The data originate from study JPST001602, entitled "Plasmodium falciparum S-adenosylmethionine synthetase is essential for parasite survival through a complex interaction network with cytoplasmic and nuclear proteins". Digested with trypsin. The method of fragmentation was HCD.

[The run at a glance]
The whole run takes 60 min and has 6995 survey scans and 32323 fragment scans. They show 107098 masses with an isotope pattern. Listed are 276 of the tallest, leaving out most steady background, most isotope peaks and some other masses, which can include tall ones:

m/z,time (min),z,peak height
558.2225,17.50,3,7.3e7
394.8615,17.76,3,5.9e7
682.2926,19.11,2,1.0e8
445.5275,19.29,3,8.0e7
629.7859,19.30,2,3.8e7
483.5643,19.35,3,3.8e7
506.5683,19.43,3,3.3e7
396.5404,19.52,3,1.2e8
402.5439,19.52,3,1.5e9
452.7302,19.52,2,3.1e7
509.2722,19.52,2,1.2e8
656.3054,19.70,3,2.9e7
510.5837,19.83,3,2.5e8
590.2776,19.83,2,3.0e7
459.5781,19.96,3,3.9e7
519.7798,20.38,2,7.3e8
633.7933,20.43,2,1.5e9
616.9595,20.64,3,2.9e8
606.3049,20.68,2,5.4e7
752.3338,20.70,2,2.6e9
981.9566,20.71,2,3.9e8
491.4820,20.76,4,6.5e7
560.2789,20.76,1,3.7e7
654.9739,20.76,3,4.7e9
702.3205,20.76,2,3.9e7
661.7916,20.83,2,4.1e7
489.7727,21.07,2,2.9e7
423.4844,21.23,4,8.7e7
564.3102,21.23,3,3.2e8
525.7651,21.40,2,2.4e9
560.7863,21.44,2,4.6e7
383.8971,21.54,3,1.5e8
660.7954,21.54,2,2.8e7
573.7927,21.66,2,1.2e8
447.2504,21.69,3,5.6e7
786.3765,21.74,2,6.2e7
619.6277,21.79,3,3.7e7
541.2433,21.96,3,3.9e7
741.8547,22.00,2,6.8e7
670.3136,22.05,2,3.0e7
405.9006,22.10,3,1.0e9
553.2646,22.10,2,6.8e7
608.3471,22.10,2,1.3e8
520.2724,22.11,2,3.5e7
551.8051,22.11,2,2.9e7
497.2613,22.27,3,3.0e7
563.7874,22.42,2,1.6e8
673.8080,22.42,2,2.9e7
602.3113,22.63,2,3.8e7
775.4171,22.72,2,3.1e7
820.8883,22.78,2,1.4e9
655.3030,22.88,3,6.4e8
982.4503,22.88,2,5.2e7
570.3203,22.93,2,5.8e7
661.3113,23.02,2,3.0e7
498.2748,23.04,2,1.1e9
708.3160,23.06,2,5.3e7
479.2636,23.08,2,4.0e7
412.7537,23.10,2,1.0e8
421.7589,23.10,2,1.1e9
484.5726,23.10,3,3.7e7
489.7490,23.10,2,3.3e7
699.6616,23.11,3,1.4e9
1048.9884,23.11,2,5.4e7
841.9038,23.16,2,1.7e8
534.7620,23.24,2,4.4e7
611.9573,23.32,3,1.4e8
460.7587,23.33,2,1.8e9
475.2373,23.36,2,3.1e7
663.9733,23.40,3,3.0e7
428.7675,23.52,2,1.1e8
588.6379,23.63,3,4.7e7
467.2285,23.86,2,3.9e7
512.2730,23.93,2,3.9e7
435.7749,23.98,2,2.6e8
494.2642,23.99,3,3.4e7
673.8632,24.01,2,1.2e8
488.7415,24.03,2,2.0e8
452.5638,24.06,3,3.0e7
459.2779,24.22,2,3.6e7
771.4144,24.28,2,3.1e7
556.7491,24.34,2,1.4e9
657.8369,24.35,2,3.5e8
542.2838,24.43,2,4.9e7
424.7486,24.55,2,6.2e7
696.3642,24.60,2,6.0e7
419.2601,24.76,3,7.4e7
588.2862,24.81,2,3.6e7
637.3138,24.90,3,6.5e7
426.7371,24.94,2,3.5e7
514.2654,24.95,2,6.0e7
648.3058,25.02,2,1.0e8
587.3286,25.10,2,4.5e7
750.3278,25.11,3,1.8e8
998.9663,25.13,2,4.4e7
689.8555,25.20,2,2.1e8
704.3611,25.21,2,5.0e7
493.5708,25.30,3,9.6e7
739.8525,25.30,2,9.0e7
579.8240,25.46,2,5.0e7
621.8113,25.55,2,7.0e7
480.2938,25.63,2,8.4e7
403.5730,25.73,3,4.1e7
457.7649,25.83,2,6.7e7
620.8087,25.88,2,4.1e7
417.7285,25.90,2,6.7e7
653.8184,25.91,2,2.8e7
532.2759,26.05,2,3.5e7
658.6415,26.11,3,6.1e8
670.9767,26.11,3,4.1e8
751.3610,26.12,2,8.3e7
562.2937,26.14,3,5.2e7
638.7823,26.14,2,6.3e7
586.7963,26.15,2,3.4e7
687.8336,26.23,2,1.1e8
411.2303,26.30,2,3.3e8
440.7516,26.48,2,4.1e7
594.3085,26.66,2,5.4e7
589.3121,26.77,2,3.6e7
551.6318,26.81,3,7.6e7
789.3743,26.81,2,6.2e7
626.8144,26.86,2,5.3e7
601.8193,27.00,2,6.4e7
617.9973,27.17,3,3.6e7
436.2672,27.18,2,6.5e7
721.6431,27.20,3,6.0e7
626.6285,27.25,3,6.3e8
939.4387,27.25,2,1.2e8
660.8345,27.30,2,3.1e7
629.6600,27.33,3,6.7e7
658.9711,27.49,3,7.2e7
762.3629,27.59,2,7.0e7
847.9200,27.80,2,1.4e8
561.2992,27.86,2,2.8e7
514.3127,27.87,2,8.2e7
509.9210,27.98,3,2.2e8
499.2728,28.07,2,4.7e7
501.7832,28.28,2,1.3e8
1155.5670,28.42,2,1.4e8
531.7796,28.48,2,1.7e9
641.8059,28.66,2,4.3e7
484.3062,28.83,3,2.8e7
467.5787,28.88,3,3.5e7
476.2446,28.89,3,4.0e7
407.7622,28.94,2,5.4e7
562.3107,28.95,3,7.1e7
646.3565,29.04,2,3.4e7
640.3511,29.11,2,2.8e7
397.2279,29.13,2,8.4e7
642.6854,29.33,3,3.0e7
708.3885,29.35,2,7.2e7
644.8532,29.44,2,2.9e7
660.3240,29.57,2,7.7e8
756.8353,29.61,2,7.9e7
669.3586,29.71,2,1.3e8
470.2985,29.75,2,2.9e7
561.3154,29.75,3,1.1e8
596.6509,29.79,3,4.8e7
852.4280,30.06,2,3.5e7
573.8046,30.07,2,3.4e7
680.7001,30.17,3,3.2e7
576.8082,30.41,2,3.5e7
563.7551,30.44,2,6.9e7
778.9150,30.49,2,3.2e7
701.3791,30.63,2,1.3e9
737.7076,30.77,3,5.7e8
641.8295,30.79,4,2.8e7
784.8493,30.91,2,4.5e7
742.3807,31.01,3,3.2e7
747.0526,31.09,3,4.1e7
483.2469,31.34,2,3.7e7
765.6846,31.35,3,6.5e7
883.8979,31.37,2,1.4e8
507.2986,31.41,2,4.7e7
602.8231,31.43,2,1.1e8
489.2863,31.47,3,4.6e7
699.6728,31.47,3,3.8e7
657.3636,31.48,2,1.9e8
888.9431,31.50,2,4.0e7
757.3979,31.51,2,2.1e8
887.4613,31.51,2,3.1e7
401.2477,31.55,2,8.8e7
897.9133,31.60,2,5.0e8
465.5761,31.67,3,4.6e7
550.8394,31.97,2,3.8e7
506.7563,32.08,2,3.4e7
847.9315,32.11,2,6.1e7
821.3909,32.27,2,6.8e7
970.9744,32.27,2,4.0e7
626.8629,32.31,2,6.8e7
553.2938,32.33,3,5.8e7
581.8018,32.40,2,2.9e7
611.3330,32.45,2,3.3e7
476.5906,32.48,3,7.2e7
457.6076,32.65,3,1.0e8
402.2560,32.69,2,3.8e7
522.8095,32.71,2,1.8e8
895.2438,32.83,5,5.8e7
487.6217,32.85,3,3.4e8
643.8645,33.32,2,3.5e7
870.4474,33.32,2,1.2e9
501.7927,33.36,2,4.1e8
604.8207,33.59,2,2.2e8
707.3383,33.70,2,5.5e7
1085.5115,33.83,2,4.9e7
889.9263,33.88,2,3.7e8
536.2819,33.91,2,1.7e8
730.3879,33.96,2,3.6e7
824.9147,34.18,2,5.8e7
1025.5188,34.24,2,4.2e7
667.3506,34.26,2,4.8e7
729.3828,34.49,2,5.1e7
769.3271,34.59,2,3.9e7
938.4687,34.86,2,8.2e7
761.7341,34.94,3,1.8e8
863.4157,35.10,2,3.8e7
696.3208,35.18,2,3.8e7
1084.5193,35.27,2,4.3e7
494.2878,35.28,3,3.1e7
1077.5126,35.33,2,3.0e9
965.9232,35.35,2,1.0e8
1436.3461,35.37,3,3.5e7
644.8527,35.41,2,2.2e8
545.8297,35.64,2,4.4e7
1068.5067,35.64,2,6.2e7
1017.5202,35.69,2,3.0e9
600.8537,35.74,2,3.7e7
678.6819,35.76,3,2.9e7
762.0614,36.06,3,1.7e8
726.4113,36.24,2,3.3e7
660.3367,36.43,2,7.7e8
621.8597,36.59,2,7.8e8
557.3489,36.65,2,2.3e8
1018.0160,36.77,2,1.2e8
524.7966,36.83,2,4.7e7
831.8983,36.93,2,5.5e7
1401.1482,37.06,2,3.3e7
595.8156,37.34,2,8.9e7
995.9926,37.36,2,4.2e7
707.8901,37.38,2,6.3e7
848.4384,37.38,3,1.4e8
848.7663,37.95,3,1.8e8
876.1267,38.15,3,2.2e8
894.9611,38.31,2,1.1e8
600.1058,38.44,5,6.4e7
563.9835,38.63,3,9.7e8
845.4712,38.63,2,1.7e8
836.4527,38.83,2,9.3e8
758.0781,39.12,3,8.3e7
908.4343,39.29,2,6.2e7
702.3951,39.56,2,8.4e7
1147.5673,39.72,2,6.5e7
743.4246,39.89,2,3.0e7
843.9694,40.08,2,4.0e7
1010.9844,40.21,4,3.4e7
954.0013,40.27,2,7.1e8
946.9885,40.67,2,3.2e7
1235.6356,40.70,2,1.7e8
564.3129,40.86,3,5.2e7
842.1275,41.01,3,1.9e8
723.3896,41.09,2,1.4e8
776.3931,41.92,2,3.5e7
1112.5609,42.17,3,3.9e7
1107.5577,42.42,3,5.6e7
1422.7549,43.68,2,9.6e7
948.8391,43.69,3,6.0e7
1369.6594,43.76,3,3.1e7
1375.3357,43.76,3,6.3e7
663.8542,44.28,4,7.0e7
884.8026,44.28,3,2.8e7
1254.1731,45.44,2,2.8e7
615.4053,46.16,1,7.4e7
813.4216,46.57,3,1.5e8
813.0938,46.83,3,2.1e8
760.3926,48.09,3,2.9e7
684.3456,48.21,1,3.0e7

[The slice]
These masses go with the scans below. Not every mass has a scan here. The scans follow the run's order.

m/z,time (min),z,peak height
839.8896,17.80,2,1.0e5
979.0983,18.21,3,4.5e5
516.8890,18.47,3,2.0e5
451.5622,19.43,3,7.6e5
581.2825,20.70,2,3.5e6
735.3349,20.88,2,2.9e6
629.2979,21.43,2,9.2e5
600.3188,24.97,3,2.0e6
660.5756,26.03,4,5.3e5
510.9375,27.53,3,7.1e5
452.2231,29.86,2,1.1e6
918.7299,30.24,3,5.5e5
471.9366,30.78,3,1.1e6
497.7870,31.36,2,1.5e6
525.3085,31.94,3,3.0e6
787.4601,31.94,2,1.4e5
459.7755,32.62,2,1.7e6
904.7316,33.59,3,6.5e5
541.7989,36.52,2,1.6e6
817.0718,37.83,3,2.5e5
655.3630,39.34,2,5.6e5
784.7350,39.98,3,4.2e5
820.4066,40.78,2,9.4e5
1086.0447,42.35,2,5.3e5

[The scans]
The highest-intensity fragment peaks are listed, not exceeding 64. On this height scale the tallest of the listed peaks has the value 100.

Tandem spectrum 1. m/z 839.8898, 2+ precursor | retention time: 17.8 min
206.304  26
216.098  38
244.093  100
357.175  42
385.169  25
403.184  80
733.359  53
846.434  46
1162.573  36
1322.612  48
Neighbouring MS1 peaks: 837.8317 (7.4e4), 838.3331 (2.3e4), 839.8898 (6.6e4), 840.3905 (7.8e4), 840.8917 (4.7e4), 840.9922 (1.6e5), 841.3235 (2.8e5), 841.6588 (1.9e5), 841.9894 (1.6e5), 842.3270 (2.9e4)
Best candidate: NEIC(cam)TTNISNEQQK - 0.90
Matched peaks: 216.098: a2, 244.093: b2, 357.175: b3, 733.359: y6, 846.434: y7, 1162.573: y10, 1322.612: y11

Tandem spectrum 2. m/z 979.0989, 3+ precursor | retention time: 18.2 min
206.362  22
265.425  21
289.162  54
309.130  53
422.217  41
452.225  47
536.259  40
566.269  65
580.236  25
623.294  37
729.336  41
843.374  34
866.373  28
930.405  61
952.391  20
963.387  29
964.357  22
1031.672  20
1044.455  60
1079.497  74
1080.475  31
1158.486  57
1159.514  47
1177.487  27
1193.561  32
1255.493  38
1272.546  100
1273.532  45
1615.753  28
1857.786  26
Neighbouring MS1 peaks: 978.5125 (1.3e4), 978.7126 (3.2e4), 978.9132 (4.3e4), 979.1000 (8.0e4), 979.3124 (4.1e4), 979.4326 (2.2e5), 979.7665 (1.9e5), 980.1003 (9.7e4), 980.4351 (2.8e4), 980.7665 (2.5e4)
Best candidate: GHNINSNENVNQNDLNNNSNYNYNR - 0.99
Matched peaks: 289.162: y2, 309.130: b3, 422.217: b4, 452.225: y3, 536.259: b5, 566.269: y4, 623.294: b6, 729.336: y5, 843.374: y6, 866.373: b8, 930.405: y7, 963.387: b9-NH3, 1044.455: y8, 1079.497: b10, 1158.486: y9, 1255.493: y10-NH3, 1272.546: y10

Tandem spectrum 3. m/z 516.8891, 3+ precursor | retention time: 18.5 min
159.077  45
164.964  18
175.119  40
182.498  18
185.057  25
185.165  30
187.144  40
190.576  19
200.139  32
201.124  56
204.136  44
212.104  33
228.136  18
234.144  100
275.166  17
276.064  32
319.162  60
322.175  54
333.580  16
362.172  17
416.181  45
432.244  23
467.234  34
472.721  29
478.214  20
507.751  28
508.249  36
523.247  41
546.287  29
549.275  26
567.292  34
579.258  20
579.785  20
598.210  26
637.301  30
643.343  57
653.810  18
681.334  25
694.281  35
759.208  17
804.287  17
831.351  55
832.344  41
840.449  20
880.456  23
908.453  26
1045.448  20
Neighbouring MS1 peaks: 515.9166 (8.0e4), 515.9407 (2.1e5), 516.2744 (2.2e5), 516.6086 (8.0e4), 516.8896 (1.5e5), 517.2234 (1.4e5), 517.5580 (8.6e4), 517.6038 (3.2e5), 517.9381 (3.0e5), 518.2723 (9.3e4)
Best candidate: DC(cam)DITLHDTEDSK - 0.99
Matched peaks: 234.144: y2, 276.064: b2, 416.181: y7(2+), 472.721: y8(2+), 478.214: y4, 523.247: y9(2+), 579.258: y5, 579.785: y10(2+), 637.301: y11(2+), 694.281: y6, 831.351: y7

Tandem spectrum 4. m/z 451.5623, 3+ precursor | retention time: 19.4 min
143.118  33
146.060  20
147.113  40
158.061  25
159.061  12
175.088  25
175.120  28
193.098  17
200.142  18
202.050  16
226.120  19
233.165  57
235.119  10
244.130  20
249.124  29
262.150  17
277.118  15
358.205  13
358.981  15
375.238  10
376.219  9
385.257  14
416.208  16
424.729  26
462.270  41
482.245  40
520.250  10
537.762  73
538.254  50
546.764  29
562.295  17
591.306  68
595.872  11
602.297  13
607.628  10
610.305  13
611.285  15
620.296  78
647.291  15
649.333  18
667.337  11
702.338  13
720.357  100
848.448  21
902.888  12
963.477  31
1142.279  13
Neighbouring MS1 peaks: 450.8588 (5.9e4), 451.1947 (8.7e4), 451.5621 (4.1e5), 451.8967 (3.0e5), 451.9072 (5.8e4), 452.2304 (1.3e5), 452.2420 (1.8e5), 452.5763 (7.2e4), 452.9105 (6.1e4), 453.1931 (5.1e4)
Best candidate: IFEDKEESLSR - 0.99
Matched peaks: 175.120: y1, 233.165: a2, 244.130: int. DK, 249.124: int. FE-CO, 262.150: y2, 277.118: int. FE, 358.205: y3-NH3, 375.238: y3, 416.208: y7-NH3(2+), 424.729: y7(2+), 462.270: y4, 482.245: y8(2+), 537.762: b9-NH3(2+), 538.254: y9-NH3(2+), 546.764: y9(2+), 591.306: y5, 611.285: y10-H2O(2+), 620.296: y10(2+), 702.338: y6-H2O, 720.357: y6, 848.448: y7, 963.477: y8

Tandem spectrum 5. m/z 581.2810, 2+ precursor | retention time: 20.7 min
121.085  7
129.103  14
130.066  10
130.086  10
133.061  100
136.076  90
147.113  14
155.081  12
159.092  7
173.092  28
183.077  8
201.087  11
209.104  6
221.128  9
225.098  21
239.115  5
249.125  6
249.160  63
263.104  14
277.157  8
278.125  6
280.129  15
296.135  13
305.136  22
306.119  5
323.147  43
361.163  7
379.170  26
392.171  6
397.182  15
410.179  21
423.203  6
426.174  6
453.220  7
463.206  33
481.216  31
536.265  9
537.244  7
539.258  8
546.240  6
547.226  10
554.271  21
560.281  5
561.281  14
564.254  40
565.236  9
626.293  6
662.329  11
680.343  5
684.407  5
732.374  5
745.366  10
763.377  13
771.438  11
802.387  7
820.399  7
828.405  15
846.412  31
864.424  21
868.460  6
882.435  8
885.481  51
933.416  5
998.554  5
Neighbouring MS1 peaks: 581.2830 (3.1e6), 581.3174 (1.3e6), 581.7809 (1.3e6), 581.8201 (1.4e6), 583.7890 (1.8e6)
Best candidate: HTGNGPYKC(cam)K - 0.50; alternatively another sequence or form - 0.50
Matched peaks: 129.103: y1-H2O, 130.086: y1-NH3, 136.076: immonium Y, 147.113: y1, 225.098: b5-H2O(2+), 239.115: b2, 278.125: b3-H2O, 296.135: b3, 392.171: b4-H2O, 410.179: b4, 546.240: b6-H2O, 547.226: b6-NH3, 564.254: b6

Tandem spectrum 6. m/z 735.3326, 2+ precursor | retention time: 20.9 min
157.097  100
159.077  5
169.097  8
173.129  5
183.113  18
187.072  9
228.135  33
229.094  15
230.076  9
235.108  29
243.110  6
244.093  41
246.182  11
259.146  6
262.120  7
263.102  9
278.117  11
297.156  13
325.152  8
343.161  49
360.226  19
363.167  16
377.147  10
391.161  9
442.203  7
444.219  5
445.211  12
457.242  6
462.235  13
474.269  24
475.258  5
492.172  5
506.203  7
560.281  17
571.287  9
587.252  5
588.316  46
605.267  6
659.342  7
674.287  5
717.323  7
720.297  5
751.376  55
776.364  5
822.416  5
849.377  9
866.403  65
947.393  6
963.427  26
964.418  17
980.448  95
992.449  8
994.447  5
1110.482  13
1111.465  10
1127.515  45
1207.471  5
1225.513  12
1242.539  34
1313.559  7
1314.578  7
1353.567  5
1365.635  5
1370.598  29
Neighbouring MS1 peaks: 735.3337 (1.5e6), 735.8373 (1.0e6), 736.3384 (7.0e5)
Best candidate: VGADFNDYNNNVK - 0.90
Matched peaks: 157.097: b2, 159.077: int. AD-CO, 187.072: int. AD, 228.135: b3, 229.094: int. NN, 230.076: int. ND, 235.108: int. DF-CO, 244.093: int. GAD, 246.182: y2, 262.120: int. FN, 263.102: int. DF, 278.117: int. YN, 325.152: b4-H2O, 343.161: b4, 360.226: y3, 377.147: int. DFN, 391.161: int. GADF, 442.203: int. NNNV, 457.242: y4-NH3, 474.269: y4, 492.172: int. DFND, 506.203: int. YNNN, 571.287: y5-NH3, 587.252: b6-NH3, 588.316: y5, 751.376: y6, 849.377: y7-NH3, 866.403: y7, 963.427: y8-NH3, 980.448: y8, 1110.482: y9-NH3, 1127.515: y9, 1207.471: b11-NH3, 1225.513: y10-NH3, 1242.539: y10, 1353.567: y12-NH3, 1370.598: y12

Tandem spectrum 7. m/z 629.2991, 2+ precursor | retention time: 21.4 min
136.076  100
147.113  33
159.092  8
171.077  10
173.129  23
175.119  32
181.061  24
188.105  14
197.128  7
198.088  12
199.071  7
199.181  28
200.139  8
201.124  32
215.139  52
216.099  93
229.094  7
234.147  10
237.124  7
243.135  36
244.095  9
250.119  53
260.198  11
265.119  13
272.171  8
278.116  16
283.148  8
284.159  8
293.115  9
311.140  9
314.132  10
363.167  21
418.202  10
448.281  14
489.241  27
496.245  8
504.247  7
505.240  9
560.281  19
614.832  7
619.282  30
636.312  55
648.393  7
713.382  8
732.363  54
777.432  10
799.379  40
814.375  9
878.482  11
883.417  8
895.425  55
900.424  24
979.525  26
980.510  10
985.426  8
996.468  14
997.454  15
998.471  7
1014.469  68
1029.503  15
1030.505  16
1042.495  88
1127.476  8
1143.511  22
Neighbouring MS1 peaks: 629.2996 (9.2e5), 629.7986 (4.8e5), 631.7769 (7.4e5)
Best candidate: SQFYLNNSER - 0.99
Matched peaks: 136.076: immonium Y, 175.119: y1, 188.105: a2, 198.088: b2-H2O, 199.071: b2-NH3, 216.099: b2, 363.167: b3, 505.240: y4, 619.282: y5, 732.363: y6, 895.425: y7, 1042.495: y8
Apparently also in the isolation window: IENTYFANER (2+, m/z 628.80): 243.135: b2, 418.202: y3, 489.241: y4, 636.312: y5, 799.379: y6, 900.424: y7, 1014.469: y8, 1143.511: y9

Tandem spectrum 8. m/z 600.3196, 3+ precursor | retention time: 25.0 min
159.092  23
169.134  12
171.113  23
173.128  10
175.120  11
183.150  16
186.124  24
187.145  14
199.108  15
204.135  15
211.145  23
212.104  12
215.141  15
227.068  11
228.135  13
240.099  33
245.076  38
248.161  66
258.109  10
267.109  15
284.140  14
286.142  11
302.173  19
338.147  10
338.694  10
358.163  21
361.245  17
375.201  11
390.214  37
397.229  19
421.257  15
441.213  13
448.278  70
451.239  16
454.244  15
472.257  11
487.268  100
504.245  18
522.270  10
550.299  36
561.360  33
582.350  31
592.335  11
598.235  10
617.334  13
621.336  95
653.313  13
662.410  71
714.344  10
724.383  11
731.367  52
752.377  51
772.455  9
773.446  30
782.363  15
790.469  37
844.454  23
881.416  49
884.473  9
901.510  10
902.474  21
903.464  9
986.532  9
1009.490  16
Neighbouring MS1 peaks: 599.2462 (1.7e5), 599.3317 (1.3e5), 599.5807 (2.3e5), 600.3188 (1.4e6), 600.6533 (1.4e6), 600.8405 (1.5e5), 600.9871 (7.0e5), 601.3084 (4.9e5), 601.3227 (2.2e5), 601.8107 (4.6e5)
Best candidate: VAIHEAMEQQTISITK - 0.99
Matched peaks: 171.113: b2, 187.145: int. TI-CO, 215.141: int. TI, 240.099: int. EQ-H2O, 248.161: y2, 258.109: int. EQ, 267.109: int. HE, 302.173: int. TIS, 338.147: int. HEA, 361.245: y3, 421.257: b4, 441.213: b8(2+), 448.278: y4, 550.299: b5, 561.360: y5, 621.336: b6, 662.410: y6, 724.383: a7, 752.377: b7, 772.455: y7-H2O, 773.446: y7-NH3, 790.469: y7, 881.416: b8

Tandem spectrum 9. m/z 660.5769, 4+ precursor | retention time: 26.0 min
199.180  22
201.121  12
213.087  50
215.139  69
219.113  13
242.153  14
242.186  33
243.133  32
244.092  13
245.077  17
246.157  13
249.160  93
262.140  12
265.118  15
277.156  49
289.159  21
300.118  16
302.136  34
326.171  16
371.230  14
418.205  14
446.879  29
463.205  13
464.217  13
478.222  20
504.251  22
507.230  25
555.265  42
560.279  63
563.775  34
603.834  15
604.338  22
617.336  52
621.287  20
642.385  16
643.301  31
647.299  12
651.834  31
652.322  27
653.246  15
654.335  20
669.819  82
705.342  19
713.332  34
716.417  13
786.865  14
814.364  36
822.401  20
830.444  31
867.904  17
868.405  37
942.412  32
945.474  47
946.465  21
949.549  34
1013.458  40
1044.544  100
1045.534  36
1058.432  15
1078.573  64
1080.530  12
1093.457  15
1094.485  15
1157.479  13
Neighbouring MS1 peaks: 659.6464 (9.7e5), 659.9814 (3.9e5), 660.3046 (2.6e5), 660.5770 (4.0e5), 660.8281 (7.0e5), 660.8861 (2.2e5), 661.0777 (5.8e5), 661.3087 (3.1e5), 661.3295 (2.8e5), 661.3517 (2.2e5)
Best candidate: TAEIKVSIDEQSPDIAQC(cam)VHENR - 0.99
Matched peaks: 289.159: y2, 300.118: int. SPD, 302.136: b3, 326.171: int. PDI, 371.230: int. EIK, 418.205: y3, 446.879: y11(3+), 463.205: y7-NH3(2+), 507.230: y8(2+), 555.265: y4, 563.775: y9(2+), 621.287: y10(2+), 642.385: b6, 654.335: y5, 669.819: y11(2+), 713.332: y12(2+), 814.364: y6, 822.401: b22(3+), 942.412: y7, 1013.458: y8

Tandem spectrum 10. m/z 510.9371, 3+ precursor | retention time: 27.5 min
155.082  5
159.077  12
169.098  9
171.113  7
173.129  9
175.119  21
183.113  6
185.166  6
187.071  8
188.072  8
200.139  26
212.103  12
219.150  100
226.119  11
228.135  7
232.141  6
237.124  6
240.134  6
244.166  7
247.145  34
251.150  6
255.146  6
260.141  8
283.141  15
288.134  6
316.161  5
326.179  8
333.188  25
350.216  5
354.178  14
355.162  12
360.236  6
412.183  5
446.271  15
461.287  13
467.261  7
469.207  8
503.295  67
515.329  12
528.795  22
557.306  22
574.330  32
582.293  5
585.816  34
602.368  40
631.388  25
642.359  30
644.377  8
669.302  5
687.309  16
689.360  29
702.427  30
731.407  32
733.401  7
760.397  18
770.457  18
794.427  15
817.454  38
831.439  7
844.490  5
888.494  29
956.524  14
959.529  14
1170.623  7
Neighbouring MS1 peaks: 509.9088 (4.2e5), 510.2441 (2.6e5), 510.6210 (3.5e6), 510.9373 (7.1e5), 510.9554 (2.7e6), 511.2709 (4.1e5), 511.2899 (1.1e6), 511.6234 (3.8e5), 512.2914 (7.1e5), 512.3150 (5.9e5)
Best candidate: LHGDTYLSENLIR - 0.90
Matched peaks: 175.119: y1, 212.103: b4(2+), 251.150: b2, 515.329: y4, 644.377: y5, 669.302: b6-H2O, 687.309: b6, 731.407: y6, 844.490: y7
Apparently also in the isolation window: FVLGGPAADAGLTGRK (3+, m/z 510.62): 247.145: b2, 360.236: y3, 461.287: y4, 631.388: y6, 642.359: b7, 702.427: y7, 817.454: y8, 888.494: y9, 959.529: y10, 1170.623: b13

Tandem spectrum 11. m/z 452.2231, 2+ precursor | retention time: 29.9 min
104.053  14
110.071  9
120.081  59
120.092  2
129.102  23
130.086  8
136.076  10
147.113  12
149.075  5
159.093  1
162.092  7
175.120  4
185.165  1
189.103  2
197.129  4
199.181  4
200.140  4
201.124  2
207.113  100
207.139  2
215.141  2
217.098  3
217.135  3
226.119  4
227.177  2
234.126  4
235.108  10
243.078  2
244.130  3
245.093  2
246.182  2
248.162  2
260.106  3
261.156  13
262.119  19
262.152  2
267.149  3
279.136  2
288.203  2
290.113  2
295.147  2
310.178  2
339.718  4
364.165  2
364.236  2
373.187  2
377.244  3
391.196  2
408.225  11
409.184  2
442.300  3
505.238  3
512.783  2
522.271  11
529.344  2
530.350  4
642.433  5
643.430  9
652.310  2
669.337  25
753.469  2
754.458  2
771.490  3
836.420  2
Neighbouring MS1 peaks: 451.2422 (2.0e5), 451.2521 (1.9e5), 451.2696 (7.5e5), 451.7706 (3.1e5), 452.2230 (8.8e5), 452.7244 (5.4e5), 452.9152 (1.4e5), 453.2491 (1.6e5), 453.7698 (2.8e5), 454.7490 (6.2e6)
Best candidate: SFFNFNK - 0.99
Matched peaks: 120.081: immonium F, 129.102: y1-H2O, 130.086: y1-NH3, 147.113: y1, 207.113: a2, 217.098: b2-H2O, 234.126: int. FN-CO, 235.108: b2, 244.130: y2-NH3, 261.156: y2, 262.119: int. FN, 267.149: int. FF-CO, 295.147: int. FF, 364.165: b3-H2O, 391.196: y3-NH3, 408.225: y3, 505.238: y4-NH3, 522.271: y4, 652.310: y5-NH3, 669.337: y5

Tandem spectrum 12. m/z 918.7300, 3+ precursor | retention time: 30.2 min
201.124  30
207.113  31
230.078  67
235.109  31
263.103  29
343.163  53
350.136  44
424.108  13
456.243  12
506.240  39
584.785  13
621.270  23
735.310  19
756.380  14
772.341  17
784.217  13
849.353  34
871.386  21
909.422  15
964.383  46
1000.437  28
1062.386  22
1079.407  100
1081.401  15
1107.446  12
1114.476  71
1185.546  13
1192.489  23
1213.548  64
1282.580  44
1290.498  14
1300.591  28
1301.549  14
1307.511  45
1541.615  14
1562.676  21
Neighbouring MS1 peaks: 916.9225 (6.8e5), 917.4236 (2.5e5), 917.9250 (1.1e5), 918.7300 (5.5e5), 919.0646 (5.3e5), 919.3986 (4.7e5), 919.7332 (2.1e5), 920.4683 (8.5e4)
Best candidate: DNLIYHDENVSFDIDDNNDNNMK - 0.99
Matched peaks: 207.113: int. SF-CO, 230.078: b2, 235.109: int. SF, 263.103: int. FD, 343.163: b3, 350.136: int. SFD, 456.243: b4, 506.240: y4, 621.270: y5, 735.310: y6, 756.380: b6, 849.353: y7, 871.386: b7, 964.383: y8, 1000.437: b8, 1062.386: y9-NH3, 1079.407: y9, 1114.476: b9, 1192.489: y10, 1213.548: b10, 1282.580: b11-H2O, 1290.498: y11-NH3, 1300.591: b11, 1307.511: y11, 1541.615: y13, 1562.676: b13

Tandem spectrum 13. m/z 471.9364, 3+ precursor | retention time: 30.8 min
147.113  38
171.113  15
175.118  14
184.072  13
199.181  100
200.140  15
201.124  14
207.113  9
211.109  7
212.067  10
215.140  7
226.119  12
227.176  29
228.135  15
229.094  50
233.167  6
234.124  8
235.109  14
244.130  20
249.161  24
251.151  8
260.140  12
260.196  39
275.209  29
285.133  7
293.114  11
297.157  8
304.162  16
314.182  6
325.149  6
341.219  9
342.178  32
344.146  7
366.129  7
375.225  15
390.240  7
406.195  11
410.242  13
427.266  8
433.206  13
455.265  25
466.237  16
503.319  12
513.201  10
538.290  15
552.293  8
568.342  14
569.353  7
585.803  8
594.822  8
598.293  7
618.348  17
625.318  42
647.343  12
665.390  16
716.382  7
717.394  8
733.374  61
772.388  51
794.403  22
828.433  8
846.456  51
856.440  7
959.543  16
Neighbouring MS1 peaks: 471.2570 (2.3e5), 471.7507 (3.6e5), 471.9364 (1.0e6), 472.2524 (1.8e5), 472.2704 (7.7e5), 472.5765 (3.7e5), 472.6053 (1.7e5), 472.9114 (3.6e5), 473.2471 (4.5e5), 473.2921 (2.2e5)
Best candidate: LINNIIDDIDKK - 0.99
Matched peaks: 147.113: y1, 199.181: a2, 227.176: b2, 275.209: y2, 341.219: b3, 342.178: int. INN, 344.146: int. IDD, 390.240: y3, 427.266: a4, 455.265: b4, 503.319: y4, 568.342: b5, 585.803: y10-NH3(2+), 618.348: y5, 733.374: y6, 846.456: y7, 959.543: y8
Apparently also in the isolation window: GLFSYDLK (2+, m/z 471.75): 171.113: b2, 260.196: y2, 375.225: y3, 538.290: y4, 625.318: y5, 772.388: y6

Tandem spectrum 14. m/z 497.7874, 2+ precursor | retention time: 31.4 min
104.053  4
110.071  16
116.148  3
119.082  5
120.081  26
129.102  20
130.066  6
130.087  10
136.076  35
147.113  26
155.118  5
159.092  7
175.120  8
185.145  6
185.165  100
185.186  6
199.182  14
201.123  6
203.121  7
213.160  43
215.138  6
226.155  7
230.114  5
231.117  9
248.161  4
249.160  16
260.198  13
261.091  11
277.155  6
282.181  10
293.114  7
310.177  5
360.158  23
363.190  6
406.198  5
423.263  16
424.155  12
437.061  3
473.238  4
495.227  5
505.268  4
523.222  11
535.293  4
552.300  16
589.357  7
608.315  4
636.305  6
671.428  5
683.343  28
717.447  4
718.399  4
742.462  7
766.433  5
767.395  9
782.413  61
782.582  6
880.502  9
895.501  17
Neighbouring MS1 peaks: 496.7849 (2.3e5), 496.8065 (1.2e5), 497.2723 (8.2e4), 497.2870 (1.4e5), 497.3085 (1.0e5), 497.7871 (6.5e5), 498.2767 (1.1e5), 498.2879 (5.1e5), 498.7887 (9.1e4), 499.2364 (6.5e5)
Best candidate: VLVMEYIK - 0.99
Matched peaks: 104.053: immonium M, 129.102: y1-H2O, 130.087: y1-NH3, 136.076: immonium Y, 147.113: y1, 185.165: a2, 203.121: int. VM-CO, 213.160: b2, 231.117: int. VM, 249.160: int. YI-CO, 260.198: y2, 261.091: int. ME, 277.155: int. YI, 293.114: int. EY, 360.158: int. VME, 406.198: int. EYI, 423.263: y3, 424.155: int. MEY, 523.222: int. VMEY, 552.300: y4, 683.343: y5, 782.413: y6, 895.501: y7

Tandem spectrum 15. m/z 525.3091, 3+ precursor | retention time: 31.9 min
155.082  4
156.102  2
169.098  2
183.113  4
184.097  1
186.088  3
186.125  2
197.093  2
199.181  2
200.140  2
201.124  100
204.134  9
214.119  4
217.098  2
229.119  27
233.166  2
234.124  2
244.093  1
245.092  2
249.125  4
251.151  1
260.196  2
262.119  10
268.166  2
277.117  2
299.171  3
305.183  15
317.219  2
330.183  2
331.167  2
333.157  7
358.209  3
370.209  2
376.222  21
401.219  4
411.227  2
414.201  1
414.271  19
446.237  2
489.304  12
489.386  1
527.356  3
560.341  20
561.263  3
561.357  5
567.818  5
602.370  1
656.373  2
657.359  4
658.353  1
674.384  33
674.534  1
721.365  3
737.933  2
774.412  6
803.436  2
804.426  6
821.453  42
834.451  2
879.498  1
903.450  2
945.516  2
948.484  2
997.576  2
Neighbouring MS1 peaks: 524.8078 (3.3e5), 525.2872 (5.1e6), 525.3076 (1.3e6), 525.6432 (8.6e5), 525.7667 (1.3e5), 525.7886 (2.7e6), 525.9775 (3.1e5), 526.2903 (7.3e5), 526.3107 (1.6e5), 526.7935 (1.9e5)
Best candidate: VNLLHNENIIPGIK - 0.90
Matched peaks: 186.125: a2, 197.093: b2-NH3, 214.119: b2, 260.196: y2, 317.219: y3, 414.271: y4, 527.356: y5, 567.818: y10(2+), 737.933: y13(2+), 997.576: y9

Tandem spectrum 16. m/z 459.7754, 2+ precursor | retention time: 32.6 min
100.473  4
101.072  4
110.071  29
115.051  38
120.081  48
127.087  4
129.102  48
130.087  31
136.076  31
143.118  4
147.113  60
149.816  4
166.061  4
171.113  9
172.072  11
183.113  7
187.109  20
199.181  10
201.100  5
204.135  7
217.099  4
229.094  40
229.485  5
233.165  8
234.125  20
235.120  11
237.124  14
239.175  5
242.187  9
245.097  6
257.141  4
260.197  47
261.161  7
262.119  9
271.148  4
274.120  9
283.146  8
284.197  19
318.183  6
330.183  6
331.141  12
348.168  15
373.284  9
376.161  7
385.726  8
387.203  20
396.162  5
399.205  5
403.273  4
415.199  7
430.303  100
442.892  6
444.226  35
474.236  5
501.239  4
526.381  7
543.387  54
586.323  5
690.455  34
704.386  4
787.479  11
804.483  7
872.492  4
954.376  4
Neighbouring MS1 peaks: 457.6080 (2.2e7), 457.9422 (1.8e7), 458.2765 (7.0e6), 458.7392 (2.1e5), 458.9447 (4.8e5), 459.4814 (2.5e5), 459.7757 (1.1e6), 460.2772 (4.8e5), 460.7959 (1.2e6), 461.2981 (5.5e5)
Best candidate: GGNFIGLLK - 0.99
Matched peaks: 115.051: b2, 120.081: immonium F, 129.102: y1-H2O, 130.087: y1-NH3, 143.118: int. IG-CO, 147.113: y1, 171.113: int. IG, 172.072: int. GN, 201.100: a3, 229.094: b3, 233.165: int. FI-CO, 234.125: int. NF-CO, 242.187: y2-H2O, 260.197: y2, 261.161: int. FI, 262.119: int. NF, 284.197: int. IGL, 318.183: int. FIG, 348.168: a4, 373.284: y3, 376.161: b4, 430.303: y4, 543.387: y5, 690.455: y6, 787.479: y7-NH3

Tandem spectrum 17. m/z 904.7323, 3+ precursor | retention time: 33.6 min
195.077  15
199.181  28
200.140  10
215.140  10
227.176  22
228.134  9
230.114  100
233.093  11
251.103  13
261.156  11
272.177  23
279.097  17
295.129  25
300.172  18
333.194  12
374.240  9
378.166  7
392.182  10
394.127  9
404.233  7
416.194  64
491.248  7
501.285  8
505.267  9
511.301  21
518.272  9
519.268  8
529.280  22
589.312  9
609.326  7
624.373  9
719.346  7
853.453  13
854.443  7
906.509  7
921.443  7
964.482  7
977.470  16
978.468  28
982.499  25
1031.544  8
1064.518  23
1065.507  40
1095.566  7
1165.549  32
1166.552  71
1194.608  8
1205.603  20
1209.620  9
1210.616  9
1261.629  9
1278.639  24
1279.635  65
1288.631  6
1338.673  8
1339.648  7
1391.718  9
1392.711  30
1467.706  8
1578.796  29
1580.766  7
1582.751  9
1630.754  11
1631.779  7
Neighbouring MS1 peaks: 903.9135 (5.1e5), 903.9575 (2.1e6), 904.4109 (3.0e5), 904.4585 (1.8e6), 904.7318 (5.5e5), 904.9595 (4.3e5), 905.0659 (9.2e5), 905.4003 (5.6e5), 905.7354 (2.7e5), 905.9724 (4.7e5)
Best candidate: YDDTDNINMYEENIENDIHLNK - 0.99
Matched peaks: 251.103: a2, 261.156: y2, 279.097: b2, 374.240: y3, 394.127: b3, 511.301: y4, 624.373: y5, 853.453: y7, 964.482: y8-H2O, 982.499: y8, 1095.566: y9, 1209.620: y10, 1210.616: y10 M+1, 1338.673: y11, 1467.706: y12, 1630.754: y13

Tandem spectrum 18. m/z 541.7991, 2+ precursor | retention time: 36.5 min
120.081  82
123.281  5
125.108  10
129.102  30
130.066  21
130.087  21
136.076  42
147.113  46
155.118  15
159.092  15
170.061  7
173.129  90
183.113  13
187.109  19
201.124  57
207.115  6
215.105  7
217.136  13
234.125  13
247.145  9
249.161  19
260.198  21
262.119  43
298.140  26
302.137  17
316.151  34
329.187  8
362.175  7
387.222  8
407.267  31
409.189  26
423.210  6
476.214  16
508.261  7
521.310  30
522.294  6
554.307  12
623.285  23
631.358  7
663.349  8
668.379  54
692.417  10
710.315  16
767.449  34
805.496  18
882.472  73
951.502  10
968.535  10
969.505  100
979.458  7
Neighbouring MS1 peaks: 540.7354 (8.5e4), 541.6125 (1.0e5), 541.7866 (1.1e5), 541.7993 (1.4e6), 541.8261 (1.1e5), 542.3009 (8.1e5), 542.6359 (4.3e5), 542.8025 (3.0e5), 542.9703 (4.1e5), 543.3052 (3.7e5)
Best candidate: LSDVFNFIK - 0.99
Matched peaks: 120.081: immonium F, 129.102: y1-H2O, 130.087: y1-NH3, 147.113: y1, 173.129: a2, 183.113: b2-H2O, 187.109: int. DV-CO, 201.124: b2, 215.105: int. DV, 234.125: int. FN-CO, 247.145: int. VF, 260.198: y2, 262.119: int. FN, 298.140: b3-H2O, 302.137: int. SDV, 316.151: b3, 362.175: int. DVF, 407.267: y3, 409.189: int. FNF, 476.214: int. DVFN, 508.261: int. VFNF, 521.310: y4, 668.379: y5, 767.449: y6, 882.472: y7, 951.502: y8-H2O, 969.505: y8

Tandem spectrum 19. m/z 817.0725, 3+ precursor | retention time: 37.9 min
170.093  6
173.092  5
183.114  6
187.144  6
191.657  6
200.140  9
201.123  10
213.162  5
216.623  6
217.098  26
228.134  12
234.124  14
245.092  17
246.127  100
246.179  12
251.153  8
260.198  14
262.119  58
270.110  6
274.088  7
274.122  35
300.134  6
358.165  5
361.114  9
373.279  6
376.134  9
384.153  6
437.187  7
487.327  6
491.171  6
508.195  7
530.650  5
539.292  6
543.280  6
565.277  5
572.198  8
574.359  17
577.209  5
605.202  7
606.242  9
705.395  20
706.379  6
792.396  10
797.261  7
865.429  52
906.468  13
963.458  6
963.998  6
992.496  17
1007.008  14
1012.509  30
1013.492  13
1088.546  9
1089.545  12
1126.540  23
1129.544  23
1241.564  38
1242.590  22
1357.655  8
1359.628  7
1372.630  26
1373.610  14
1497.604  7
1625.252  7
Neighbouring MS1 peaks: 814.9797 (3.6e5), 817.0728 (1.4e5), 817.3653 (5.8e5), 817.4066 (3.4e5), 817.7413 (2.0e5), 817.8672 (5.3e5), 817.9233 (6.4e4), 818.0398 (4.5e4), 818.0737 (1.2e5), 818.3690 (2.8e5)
Best candidate: C(cam)LYSDLNLLDIHSLSTDENVK - 0.90
Matched peaks: 246.127: a2, 246.179: y2, 274.122: b2, 437.187: b3, 565.277: y10(2+), 992.496: y9, 1007.008: y18(2+), 1088.546: y19(2+), 1129.544: y10, 1357.655: y12
Apparently also in the isolation window: FNMDNFC(cam)MSNLIK (2+, m/z 817.37): 260.198: y2, 262.119: b2, 373.279: y3, 487.327: y4, 574.359: y5, 705.395: y6, 865.429: y7, 1126.540: y9, 1241.564: y10

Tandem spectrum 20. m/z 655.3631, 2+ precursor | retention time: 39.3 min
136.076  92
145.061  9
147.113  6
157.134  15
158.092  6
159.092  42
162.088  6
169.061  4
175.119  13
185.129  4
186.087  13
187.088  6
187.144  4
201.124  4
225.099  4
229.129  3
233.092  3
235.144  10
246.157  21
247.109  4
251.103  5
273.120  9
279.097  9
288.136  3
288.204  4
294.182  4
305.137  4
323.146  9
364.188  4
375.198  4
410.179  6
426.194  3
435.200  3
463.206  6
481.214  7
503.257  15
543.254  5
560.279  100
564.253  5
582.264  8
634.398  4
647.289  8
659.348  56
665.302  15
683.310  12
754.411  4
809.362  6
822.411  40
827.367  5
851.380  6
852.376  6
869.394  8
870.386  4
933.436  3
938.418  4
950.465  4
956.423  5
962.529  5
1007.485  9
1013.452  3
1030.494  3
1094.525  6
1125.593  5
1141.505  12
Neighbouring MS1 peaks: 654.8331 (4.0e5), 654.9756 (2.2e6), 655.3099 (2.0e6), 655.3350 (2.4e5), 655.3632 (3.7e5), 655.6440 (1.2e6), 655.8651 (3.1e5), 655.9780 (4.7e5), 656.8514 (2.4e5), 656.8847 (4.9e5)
Best candidate: AIYDNVINIFK - 0.98
Matched peaks: 136.076: immonium Y, 147.113: y1, 157.134: a2, 185.129: b2, 294.182: y2, 634.398: y5, 962.529: y8, 1125.593: y9
Apparently also in the isolation window: NAHSATTWSGQYVGGAEAR (3+, m/z 654.98): 175.119: y1, 186.087: b2, 246.157: y2, 323.146: b3, 375.198: y3, 410.179: b4, 481.214: b5, 503.257: y5, 560.279: y6, 582.264: b6, 659.348: y7, 683.310: b7, 822.411: y8, 869.394: b8, 950.465: y9, 956.423: b9, 1007.485: y10, 1094.525: y11, 1141.505: b11

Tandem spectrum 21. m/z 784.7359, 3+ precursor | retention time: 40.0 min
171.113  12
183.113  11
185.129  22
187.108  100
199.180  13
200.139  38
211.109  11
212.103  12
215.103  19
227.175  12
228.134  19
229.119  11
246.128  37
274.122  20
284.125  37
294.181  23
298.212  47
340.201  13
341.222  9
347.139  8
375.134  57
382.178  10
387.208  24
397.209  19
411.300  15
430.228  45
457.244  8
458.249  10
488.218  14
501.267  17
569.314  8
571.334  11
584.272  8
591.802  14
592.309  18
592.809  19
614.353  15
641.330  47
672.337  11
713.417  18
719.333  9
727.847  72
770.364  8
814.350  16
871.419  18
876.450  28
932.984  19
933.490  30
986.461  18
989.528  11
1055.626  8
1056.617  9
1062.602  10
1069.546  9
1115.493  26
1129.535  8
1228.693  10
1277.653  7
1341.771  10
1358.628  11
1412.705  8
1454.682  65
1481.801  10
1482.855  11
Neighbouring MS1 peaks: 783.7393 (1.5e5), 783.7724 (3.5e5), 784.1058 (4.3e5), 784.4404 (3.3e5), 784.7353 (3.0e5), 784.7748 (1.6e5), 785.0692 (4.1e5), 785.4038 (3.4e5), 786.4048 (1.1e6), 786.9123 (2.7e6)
Best candidate: DVC(cam)LLALLPNKEDTEPSYFK - 0.99
Matched peaks: 185.129: int. LA, 187.108: a2, 199.180: int. LL-CO, 212.103: int. PN, 215.103: b2, 227.175: int. LL, 246.128: int. C(cam)L-CO, 274.122: int. C(cam)L, 294.181: y2, 298.212: int. LLA, 340.201: int. PNK, 347.139: a3, 375.134: b3, 387.208: int. C(cam)LL, 411.300: int. LLAL, 457.244: y3, 488.218: b4, 584.272: int. PNKED, 641.330: y5, 672.337: b6, 719.333: y12-NH3(2+), 727.847: y12(2+), 871.419: y7, 876.450: y15(2+), 932.984: y16(2+), 933.490: y16(2+) M+1, 989.528: y17(2+), 1069.546: y18(2+), 1115.493: y9, 1454.682: y12

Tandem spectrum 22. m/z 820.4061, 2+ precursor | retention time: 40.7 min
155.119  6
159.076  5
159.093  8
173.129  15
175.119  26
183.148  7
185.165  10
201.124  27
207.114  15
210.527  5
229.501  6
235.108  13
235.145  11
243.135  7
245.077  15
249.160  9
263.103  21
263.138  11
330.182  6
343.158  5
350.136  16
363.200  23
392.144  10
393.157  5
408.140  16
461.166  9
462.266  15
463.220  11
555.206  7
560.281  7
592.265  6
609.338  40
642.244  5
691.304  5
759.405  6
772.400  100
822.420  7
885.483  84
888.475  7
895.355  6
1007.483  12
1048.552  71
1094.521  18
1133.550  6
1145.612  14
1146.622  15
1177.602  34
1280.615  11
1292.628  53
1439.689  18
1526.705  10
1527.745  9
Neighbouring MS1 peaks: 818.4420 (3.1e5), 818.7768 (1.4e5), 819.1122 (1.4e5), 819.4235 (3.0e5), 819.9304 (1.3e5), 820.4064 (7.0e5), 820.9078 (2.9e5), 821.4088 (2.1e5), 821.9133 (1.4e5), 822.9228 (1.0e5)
Best candidate: LSFDEYIYFVSTR - 0.99
Matched peaks: 173.129: a2, 175.119: y1, 201.124: b2, 207.114: int. SF-CO, 235.108: int. SF, 245.077: int. DE, 263.103: int. FD, 330.182: b3-H2O, 350.136: int. SFD, 363.200: y3, 392.144: int. FDE, 408.140: int. DEY, 462.266: y4, 463.220: b4, 592.265: b5, 609.338: y5, 772.400: y6, 885.483: y7, 1048.552: y8, 1177.602: y9, 1292.628: y10, 1439.689: y11, 1526.705: y12

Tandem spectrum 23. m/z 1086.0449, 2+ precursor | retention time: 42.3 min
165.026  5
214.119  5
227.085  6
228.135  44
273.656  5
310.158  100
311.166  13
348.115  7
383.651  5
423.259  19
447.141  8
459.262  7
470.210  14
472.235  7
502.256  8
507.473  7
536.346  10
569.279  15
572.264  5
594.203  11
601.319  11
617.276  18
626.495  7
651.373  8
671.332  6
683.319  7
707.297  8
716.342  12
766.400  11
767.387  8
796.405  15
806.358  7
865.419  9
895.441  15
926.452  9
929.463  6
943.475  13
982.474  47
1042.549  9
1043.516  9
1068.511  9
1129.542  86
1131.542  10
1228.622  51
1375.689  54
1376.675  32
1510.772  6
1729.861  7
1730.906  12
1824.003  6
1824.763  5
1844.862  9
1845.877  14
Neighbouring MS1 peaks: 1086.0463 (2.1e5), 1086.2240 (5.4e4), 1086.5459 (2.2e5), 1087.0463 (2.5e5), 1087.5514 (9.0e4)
Best candidate: INVDK(bio)FVFSEDDILYK - 0.90
Matched peaks: 214.119: int. NV, 228.135: b2, 423.259: y3, 470.210: int. DK(bio), 536.346: y4, 569.279: int. VDK(bio), 601.319: int. K(bio)FV, 617.276: int. DK(bio)F, 651.373: y5, 683.319: int. NVDK(bio), 716.342: int. VDK(bio)F, 766.400: y6, 796.405: b5, 865.419: y12(2+), 895.441: y7, 926.452: b6-NH3, 943.475: b6, 982.474: y8, 1042.549: b7, 1129.542: y9, 1228.622: y10, 1375.689: y11, 1729.861: y12, 1844.862: y13, 1845.877: y13 M+1

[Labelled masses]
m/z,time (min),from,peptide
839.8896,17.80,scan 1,NEIC(cam)TTNISNEQQK
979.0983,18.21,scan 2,GHNINSNENVNQNDLNNNSNYNYNR
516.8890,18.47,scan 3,DC(cam)DITLHDTEDSK
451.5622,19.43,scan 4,IFEDKEESLSR
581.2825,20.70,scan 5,HTGNGPYKC(cam)K (only a guess)
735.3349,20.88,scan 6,VGADFNDYNNNVK
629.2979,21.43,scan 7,SQFYLNNSER
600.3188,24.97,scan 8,VAIHEAMEQQTISITK
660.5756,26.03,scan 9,TAEIKVSIDEQSPDIAQC(cam)VHENR
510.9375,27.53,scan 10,LHGDTYLSENLIR
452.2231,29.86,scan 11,SFFNFNK
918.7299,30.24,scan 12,DNLIYHDENVSFDIDDNNDNNMK
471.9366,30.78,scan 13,LINNIIDDIDKK
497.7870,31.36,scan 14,VLVMEYIK
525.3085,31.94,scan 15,VNLLHNENIIPGIK
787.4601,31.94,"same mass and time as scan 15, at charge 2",VNLLHNENIIPGIK
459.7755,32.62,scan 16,GGNFIGLLK
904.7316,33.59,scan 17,YDDTDNINMYEENIENDIHLNK
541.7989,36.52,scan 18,LSDVFNFIK
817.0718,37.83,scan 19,C(cam)LYSDLNLLDIHSLSTDENVK
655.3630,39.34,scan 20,AIYDNVINIFK
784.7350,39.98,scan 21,DVC(cam)LLALLPNKEDTEPSYFK
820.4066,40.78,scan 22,LSFDEYIYFVSTR
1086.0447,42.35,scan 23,INVDK(bio)FVFSEDDILYK